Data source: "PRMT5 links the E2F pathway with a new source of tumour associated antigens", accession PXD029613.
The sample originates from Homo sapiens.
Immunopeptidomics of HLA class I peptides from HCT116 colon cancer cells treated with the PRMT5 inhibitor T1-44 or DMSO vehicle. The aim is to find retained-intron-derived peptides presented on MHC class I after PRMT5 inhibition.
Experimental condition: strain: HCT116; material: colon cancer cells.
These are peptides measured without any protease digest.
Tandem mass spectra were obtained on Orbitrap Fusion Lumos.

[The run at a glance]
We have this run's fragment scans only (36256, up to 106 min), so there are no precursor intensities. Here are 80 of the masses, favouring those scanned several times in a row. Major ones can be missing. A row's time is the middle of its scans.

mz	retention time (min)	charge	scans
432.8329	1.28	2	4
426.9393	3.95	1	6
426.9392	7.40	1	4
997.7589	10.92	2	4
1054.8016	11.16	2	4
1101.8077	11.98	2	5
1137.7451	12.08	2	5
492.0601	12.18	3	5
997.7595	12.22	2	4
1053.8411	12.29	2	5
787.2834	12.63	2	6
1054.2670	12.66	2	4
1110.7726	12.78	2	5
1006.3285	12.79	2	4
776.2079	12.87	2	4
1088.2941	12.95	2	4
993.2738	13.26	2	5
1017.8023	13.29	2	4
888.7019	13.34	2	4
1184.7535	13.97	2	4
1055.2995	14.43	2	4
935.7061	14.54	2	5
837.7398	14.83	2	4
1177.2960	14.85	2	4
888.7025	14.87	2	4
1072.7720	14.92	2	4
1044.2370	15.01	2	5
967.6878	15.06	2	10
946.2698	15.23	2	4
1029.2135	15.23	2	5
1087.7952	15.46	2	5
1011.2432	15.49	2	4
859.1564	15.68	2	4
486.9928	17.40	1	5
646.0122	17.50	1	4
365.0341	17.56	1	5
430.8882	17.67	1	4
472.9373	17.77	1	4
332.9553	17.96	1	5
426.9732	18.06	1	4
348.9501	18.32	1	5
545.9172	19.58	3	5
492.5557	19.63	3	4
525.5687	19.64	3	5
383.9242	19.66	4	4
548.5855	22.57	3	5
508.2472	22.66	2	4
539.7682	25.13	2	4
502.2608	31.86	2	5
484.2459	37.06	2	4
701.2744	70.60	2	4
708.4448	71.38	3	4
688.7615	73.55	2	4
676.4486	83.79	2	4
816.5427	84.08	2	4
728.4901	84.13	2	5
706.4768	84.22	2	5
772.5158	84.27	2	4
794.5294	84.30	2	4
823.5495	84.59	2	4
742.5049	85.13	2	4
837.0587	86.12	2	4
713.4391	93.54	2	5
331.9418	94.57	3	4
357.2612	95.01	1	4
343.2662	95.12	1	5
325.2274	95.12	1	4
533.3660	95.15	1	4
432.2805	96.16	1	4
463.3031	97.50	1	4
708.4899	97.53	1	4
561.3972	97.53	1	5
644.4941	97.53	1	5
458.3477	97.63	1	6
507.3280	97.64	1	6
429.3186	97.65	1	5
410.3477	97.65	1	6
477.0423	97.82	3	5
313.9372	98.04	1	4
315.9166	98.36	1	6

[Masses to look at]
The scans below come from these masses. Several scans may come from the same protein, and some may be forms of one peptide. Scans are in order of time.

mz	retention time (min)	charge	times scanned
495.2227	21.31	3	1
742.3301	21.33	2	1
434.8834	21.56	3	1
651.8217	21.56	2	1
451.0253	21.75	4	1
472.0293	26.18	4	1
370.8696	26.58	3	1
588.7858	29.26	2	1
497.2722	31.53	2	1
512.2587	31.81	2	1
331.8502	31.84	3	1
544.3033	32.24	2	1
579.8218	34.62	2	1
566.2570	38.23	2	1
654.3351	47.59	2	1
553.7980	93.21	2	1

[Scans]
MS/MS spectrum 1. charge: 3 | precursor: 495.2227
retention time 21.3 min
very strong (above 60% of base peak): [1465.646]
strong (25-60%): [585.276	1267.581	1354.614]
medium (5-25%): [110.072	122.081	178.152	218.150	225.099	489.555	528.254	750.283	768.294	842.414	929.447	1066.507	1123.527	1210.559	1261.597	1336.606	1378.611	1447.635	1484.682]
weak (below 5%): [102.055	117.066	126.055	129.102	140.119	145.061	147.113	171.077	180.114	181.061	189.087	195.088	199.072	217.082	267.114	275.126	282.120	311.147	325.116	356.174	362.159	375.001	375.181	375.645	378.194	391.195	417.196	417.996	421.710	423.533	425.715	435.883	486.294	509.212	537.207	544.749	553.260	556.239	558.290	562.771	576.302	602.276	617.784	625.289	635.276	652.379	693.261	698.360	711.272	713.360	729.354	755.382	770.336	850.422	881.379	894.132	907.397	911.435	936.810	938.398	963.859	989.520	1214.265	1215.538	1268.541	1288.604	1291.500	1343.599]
Annotation: 102.055: a1; 110.072: immonium H; 117.066: internal SG-CO; 145.061: internal SG; 189.087: a2; 195.088: internal GH; 199.072: b2-H2O; 217.082: b2; 225.099: internal HS; 282.120: internal SGH; 378.194: y7^2; 391.195: y3; 421.710: y8^2; 528.254: y4; 537.207: b6-H2O; 553.260: y11-H2O^2; 585.276: y5; 625.289: b13^2; 698.360: y6; 711.272: b8-H2O; 755.382: y7; 768.294: b9-H2O; 842.414: y8; 881.379: b10-H2O; 911.435: y9-H2O; 929.447: y9; 938.398: b11-H2O; 1066.507: y10; 1123.527: y11; 1210.559: y12; 1267.581: y13; 1336.606: y14-H2O; 1354.614: y14; 1378.611: b14
Ranked matches:
1. ESGSGHSSGLGHRES, probability 99%

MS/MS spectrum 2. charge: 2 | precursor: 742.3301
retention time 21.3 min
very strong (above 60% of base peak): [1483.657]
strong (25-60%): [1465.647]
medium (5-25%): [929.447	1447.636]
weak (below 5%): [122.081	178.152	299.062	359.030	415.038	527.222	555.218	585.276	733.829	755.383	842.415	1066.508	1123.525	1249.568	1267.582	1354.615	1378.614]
The same neutral mass as scan 1, at another charge and at about the same time. Shared peaks include scan 1's y5, y7, y8, y9, y10, y11, y13 and y14.
Annotation: 527.222: a6; 555.218: b6; 585.276: y5; 755.383: y7; 842.415: y8; 929.447: y9; 1066.508: y10; 1123.525: y11; 1249.568: b13; 1267.582: y13; 1354.615: y14; 1378.614: b14; 1483.657: parent
Ranked matches:
1. ESGSGHSSGLGHRES, probability 99%

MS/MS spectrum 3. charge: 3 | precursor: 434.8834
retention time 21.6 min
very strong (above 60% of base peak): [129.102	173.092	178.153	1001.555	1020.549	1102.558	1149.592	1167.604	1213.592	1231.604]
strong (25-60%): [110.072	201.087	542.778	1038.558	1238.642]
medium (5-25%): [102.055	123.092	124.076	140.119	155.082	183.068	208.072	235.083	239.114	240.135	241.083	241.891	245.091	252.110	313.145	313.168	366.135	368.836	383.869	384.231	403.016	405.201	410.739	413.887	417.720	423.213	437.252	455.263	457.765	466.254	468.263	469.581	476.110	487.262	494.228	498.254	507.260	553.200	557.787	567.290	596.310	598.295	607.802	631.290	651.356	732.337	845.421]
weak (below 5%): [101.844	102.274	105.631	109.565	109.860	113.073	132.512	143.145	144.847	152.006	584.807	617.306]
Annotation: 102.055: immonium E; 110.072: immonium H; 173.092: a2; 201.087: b2; 366.135: y3; 423.213: y7^2; 455.263: y8-CH4SO^2; 487.262: y8^2; 494.228: y4; 542.778: b9^2; 567.290: y5-CH4SO; 598.295: b10-H2O^2; 631.290: y5; 732.337: y6; 845.421: y7; 1020.549: b9-CH4SO; 1038.558: y9-CH4SO; 1102.558: y9; 1149.592: b10-CH4SO; 1167.604: y10-CH4SO; 1213.592: b10; 1231.604: y10
Ranked matches:
1. AEEKLTHKM(ox)EA, probability 99%

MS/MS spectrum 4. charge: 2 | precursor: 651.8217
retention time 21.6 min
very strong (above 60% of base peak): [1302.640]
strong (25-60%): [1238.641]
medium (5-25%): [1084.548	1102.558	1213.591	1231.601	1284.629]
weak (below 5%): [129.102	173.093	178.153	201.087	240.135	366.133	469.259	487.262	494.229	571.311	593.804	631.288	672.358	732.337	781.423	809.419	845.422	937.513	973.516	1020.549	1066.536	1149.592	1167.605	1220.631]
The same neutral mass as scan 3, at another charge and at about the same time. Recurring here: that scan's y3, y4, y5, y6, y7, y8^2, y9 and y10.
Annotation: 173.093: a2; 201.087: b2; 366.133: y3; 469.259: b8^2; 487.262: y8^2; 494.229: y4; 571.311: b5; 631.288: y5; 672.358: b6; 732.337: y6; 781.423: a7; 809.419: b7; 845.422: y7; 937.513: b8; 973.516: y8; 1020.549: b9-CH4SO; 1066.536: b9-H2O; 1084.548: b9; 1102.558: y9; 1149.592: b10-CH4SO; 1167.605: y10-CH4SO; 1213.591: b10; 1231.601: y10; 1302.640: parent
Ranked matches:
1. AEEKLTHKM(ox)EA, probability 99%

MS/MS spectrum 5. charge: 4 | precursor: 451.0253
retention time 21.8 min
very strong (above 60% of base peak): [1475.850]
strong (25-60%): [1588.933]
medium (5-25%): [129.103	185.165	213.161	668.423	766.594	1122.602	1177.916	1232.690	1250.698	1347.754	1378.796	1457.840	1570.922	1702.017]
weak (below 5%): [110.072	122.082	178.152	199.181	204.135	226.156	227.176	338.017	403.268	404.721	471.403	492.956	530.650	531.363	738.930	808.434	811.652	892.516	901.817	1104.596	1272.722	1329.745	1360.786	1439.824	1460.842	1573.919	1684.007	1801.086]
Annotation: 110.072: immonium H; 129.103: y1-H2O; 185.165: a2; 199.181: internal LL-CO; 204.135: y2; 213.161: b2; 226.156: internal PK; 227.176: internal LL; 403.268: y4; 531.363: y5; 668.423: y6; 892.516: y8; 1104.596: y10-H2O; 1122.602: y10; 1232.690: y11-H2O; 1250.698: y11; 1360.786: y12-H2O; 1378.796: y12; 1457.840: y13-H2O; 1475.850: y13; 1570.922: y14-H2O; 1588.933: y14; 1684.007: y15-H2O; 1702.017: y15; 1801.086: parent
Ranked matches:
1. VLLPKKTESHHKAKGK, probability 99%

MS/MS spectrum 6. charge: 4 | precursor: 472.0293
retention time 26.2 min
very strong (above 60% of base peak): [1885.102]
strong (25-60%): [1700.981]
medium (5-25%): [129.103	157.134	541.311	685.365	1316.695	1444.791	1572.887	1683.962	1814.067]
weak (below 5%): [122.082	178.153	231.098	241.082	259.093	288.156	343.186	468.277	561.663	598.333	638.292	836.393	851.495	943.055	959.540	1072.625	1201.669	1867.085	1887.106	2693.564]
Annotation: 157.134: a2; 943.055: parent^2; 959.540: y8; 1072.625: y9; 1201.669: y10; 1316.695: y11; 1444.791: y12; 1572.887: y13; 1683.962: y14-NH3; 1700.981: y14; 1814.067: y15; 1885.102: parent
Ranked matches:
1. AIKKKDELERVAKSNR, probability 99%

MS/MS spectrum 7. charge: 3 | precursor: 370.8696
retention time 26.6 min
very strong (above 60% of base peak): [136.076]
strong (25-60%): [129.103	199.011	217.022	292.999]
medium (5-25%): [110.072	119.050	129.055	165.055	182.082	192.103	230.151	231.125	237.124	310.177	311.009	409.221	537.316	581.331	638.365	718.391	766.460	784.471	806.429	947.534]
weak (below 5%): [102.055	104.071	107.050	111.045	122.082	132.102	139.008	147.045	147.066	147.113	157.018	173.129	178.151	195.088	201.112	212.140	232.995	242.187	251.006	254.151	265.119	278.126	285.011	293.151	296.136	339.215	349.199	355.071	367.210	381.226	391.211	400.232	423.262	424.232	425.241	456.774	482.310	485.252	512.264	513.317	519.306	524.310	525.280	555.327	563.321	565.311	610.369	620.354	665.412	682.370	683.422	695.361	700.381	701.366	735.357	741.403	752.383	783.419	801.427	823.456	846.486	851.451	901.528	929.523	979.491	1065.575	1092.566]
Annotation: 110.072: immonium H; 136.076: immonium Y; 182.082: y1; 237.124: a2; 265.119: b2; 278.126: internal HGT-H2O; 293.151: y2-NH3; 296.136: internal HGT; 310.177: y2; 349.199: internal TKH-H2O; 367.210: internal TKH; 409.221: internal HGTL; 423.262: y3; 424.232: internal TKHG; 512.264: b4-H2O; 524.310: y4; 563.321: y5-H2O; 581.331: y5; 700.381: y6-H2O; 701.366: y6-NH3; 718.391: y6; 783.419: b7-H2O; 801.427: b7; 846.486: y7; 901.528: a8; 929.523: b8; 947.534: y8
Ranked matches:
1. YTKHGTLKY, probability 99%

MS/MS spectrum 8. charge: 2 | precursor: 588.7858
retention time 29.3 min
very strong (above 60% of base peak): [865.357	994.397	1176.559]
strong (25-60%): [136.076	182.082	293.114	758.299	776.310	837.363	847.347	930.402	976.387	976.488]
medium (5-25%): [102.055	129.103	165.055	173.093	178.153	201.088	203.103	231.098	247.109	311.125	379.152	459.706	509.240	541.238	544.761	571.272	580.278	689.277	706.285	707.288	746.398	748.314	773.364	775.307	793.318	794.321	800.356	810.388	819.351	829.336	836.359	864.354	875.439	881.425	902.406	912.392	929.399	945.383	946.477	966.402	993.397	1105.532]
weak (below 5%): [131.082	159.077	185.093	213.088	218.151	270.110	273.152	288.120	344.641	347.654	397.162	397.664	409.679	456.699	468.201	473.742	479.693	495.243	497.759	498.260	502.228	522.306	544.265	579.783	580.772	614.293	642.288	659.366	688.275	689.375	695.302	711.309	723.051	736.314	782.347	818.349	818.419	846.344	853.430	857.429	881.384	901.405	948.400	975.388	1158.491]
Annotation: 102.055: immonium E; 136.076: immonium Y; 173.093: a2; 201.088: b2; 522.306: y4; 544.265: b9^2; 544.761: y9-NH3^2; 579.783: parent-H2O^2; 580.278: parent-NH3^2; 659.366: y5; 746.398: y6; 857.429: y7-H2O; 875.439: y7; 976.488: y8; 1105.532: y9
Ranked matches:
1. AETESHIYRA, probability 90%
Probably mixed in: ETDRGM(ox)SAEY, 2+, precursor 587.74. Ions: 182.082: y1; 231.098: b2; 311.125: y2; 502.228: b4; 706.285: b6; 793.318: b7; 864.354: b8; 993.397: b9

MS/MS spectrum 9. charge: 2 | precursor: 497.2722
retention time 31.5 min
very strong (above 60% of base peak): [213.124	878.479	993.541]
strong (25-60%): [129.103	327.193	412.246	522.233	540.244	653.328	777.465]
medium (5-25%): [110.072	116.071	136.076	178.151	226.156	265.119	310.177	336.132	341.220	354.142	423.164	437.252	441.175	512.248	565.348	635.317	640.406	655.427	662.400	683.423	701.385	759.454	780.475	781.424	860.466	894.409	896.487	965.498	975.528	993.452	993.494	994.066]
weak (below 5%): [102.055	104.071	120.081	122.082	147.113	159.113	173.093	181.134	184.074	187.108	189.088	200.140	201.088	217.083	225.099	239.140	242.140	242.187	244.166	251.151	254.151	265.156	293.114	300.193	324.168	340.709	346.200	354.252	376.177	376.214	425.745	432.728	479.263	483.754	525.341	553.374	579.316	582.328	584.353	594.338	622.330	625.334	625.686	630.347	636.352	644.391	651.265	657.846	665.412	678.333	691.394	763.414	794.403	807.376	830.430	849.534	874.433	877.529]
Annotation: 102.055: immonium E; 110.072: immonium H; 116.071: y1; 159.113: internal SV-CO; 187.108: internal SV; 189.088: a2; 213.124: y2; 217.083: b2; 225.099: internal HS; 226.156: internal KP; 242.187: internal IK; 300.193: internal SVI; 324.168: internal HSV; 336.132: b3-H2O; 341.220: y3; 354.142: b3; 423.164: b4-H2O; 437.252: internal HSVI; 441.175: b4; 512.248: a5; 522.233: b5-H2O; 540.244: b5; 553.374: y5; 625.334: a6; 635.317: b6-H2O; 640.406: y6; 653.328: b6; 759.454: y7-H2O; 763.414: b7-H2O; 777.465: y7; 781.424: b7; 860.466: b8-H2O; 878.479: b8; 993.541: parent
Ranked matches:
1. SEHSVIKPP, probability 99%

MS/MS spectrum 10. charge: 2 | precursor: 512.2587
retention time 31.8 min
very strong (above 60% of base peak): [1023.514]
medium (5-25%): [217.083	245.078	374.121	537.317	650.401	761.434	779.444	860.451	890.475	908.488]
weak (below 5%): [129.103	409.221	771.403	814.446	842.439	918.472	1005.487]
Annotation: 217.083: a2; 245.078: b2; 374.121: b3; 409.221: y3; 537.317: y4; 650.401: y5; 761.434: y6-H2O; 771.403: b6; 779.444: y6; 814.446: a7; 842.439: b7; 890.475: y7-H2O; 908.488: y7; 1023.514: parent
Ranked matches:
1. DEEIKRAY, probability 99%

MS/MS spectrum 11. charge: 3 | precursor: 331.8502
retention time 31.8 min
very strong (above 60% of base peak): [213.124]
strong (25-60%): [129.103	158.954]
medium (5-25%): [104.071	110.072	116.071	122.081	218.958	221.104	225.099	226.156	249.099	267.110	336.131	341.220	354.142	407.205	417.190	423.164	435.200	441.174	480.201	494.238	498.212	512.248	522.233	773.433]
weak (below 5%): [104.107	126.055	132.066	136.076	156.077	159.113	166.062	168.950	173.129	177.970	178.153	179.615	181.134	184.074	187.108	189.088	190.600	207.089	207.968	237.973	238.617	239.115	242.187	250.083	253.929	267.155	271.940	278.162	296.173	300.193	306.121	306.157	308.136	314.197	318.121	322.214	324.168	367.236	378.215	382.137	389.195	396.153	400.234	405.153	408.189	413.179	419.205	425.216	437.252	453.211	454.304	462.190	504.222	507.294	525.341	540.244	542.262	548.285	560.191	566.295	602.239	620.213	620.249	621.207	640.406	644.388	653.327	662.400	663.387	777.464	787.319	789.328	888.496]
The same neutral mass as scan 9, at another charge and at about the same time. Recurring here: that scan's b4, b5, b6, y1, y2, y3, y6 and y7.
Annotation: 110.072: immonium H; 116.071: y1; 189.088: a2; 213.124: y2; 300.193: internal SVI; 306.157: internal HSV-H2O; 324.168: internal HSV; 336.131: b3-H2O; 341.220: y3; 354.142: b3; 413.179: a4; 423.164: b4-H2O; 437.252: internal HSVI; 441.174: b4; 453.211: internal EHSV; 454.304: y4; 512.248: a5; 522.233: b5-H2O; 540.244: b5; 640.406: y6; 653.327: b6; 777.464: y7; 888.496: y8-H2O
Ranked matches:
1. SEHSVIKPP, probability 99%

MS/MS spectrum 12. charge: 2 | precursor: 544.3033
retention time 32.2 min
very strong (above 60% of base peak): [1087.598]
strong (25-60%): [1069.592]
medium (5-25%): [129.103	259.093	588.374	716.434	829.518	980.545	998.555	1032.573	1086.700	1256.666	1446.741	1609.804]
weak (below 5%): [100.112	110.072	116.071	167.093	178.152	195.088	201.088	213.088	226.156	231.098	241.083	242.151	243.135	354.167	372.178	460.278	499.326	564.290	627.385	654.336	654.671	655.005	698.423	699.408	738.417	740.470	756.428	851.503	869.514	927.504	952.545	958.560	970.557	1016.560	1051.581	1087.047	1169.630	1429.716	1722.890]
Annotation: 201.088: y2-H2O; 231.098: a2; 241.083: b2-H2O; 259.093: b2; 354.167: b3-H2O; 372.178: b3; 460.278: y4; 499.326: internal KKLE; 588.374: y5; 698.423: y6-H2O; 699.408: y6-NH3; 716.434: y6; 738.417: b6-H2O; 756.428: b6; 829.518: y7; 851.503: b7-H2O; 869.514: b7; 958.560: y8; 970.557: a8; 980.545: b8-H2O; 998.555: b8; 1087.598: parent
Ranked matches:
1. EEIQKKLEA, probability 99%

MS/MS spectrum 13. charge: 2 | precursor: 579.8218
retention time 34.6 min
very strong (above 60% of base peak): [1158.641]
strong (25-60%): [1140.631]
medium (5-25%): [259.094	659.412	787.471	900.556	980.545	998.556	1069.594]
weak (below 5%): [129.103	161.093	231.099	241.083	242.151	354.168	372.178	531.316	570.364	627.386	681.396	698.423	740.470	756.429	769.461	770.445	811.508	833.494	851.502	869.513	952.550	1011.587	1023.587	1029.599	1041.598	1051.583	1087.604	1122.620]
Compared with scan 12, this peptide measures about 71.04 Da heavier. Recurring here: scan 12's b2, b3, b6, b7 and b8. Moved by the same mass: that scan's y4 to 531.316 (y5 here), y5 to 659.412 (y6 here), y6 to 787.471 (y7 here), y7 to 900.556 (y8 here), y8 to 1029.599 (y9 here).
Annotation: 161.093: y2; 231.099: a2; 241.083: b2-H2O; 259.094: b2; 354.168: b3-H2O; 372.178: b3; 531.316: y5; 659.412: y6; 756.429: b6; 769.461: y7-H2O; 770.445: y7-NH3; 787.471: y7; 851.502: b7-H2O; 869.513: b7; 900.556: y8; 980.545: b8-H2O; 998.556: b8; 1011.587: y9-H2O; 1029.599: y9; 1041.598: a9; 1051.583: b9-H2O; 1069.594: b9; 1158.641: parent
Ranked matches:
1. EEIQKKLEAA, probability 99%

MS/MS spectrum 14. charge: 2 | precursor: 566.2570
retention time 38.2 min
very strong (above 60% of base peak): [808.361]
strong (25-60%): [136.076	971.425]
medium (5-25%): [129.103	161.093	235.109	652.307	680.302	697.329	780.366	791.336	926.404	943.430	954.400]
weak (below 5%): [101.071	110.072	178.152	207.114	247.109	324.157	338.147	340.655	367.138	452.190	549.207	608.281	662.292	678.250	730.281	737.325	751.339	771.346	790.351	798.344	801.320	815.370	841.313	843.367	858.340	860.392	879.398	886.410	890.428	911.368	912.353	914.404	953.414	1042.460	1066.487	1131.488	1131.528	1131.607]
Annotation: 101.071: immonium Q; 110.072: immonium H; 136.076: immonium Y; 161.093: y2; 207.114: internal YA-CO; 235.109: internal YA; 324.157: y3; 338.147: b3; 340.655: b6^2; 367.138: internal HND; 452.190: b4; 549.207: b5-H2O; 652.307: a6; 662.292: b6-H2O; 680.302: b6; 780.366: a7; 790.351: b7-H2O; 791.336: b7-NH3; 808.361: b7; 914.404: y8-NH3; 943.430: a8; 953.414: b8-H2O; 954.400: b8-NH3; 971.425: b8; 1042.460: b9
Ranked matches:
1. AEHNDLQYAA, probability 99%

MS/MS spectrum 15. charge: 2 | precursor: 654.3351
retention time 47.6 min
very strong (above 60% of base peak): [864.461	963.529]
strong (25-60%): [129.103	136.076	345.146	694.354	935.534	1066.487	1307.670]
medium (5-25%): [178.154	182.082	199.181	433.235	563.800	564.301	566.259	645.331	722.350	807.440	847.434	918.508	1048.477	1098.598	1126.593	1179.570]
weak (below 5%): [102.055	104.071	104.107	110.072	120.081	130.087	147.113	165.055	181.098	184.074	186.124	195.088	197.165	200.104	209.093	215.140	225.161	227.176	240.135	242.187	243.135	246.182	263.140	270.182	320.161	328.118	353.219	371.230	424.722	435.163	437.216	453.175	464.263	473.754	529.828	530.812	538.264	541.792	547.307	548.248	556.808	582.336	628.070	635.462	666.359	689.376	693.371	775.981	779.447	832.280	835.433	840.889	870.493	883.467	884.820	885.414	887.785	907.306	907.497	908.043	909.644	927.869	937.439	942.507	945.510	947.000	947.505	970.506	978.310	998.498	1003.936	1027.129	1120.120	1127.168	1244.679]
Annotation: 102.055: immonium E; 110.072: immonium H; 136.076: immonium Y; 182.082: y1; 195.088: internal GH; 215.140: internal IE-CO; 225.161: b2-NH3; 242.187: b2; 243.135: internal IE; 263.140: internal VY; 270.182: internal IGV; 320.161: internal GVY; 345.146: y2; 353.219: b3-H2O; 371.230: b3; 437.216: internal EGHI; 453.175: internal EEGH; 473.754: b9-NH3^2; 563.800: b10^2; 564.301: b10^2 iso1; 645.331: parent-H2O^2; 666.359: a6; 694.354: b6; 779.447: a7; 807.440: b7; 847.434: b8-NH3; 864.461: b8; 935.534: a9; 937.439: y8; 945.510: b9-H2O; 963.529: b9; 1048.477: y9-H2O; 1066.487: y9; 1098.598: a10; 1126.593: b10; 1179.570: y10; 1307.670: parent
Ranked matches:
1. KIEEGHIGVYY, probability 99%

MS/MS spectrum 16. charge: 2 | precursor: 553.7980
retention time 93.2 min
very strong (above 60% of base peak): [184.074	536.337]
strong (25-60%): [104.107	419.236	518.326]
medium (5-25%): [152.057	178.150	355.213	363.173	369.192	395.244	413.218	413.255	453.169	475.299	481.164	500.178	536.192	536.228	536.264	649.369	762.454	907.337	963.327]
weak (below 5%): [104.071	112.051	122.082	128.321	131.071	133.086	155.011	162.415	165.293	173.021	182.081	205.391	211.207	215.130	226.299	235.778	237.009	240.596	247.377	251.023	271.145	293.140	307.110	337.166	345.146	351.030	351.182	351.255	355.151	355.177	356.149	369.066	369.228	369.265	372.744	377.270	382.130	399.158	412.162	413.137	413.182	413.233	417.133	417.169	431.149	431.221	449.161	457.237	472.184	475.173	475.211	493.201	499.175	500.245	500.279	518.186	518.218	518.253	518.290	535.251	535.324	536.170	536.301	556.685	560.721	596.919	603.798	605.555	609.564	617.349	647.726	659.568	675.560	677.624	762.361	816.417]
Annotation: no ion series assigned
Ranked matches: unknown

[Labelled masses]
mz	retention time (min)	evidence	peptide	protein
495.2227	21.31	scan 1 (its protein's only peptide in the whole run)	ESGSGHSSGLGHRES	HRNR, a contaminant (rests on one peptide)
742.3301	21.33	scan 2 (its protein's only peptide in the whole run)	ESGSGHSSGLGHRES	HRNR, a contaminant (rests on one peptide)
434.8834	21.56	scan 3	AEEKLTHKM(ox)EA	STMN1
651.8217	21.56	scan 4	AEEKLTHKM(ox)EA	STMN1
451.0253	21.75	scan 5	VLLPKKTESHHKAKGK	H2AC7 (or a close relative)
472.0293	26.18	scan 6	AIKKKDELERVAKSNR	RPS5
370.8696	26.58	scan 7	YTKHGTLKY	NOMO1 (or a close relative)
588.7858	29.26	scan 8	AETESHIYRA	CYB561D2
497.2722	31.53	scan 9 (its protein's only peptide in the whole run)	SEHSVIKPP	WDR47 (rests on one peptide)
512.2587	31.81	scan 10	DEEIKRAY	DNAJB1
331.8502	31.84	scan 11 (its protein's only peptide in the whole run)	SEHSVIKPP	WDR47 (rests on one peptide)
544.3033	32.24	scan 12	EEIQKKLEA	STMN1 (or a close relative)
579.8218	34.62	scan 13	EEIQKKLEAA	STMN1 (or a close relative)
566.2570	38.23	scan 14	AEHNDLQYAA	EIF2S3 (or a close relative)
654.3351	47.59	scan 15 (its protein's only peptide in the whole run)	KIEEGHIGVYY	ERLIN2 (rests on one peptide)
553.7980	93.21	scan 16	unlabelled	-

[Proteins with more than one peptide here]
- Scans 3, 4, 12 and 13: 3 peptides of Stathmin (STMN1, P16949). These scans cover residues 48-57 and 97-107 of its 149 residues. 2 of the peptides could also come from a close relative.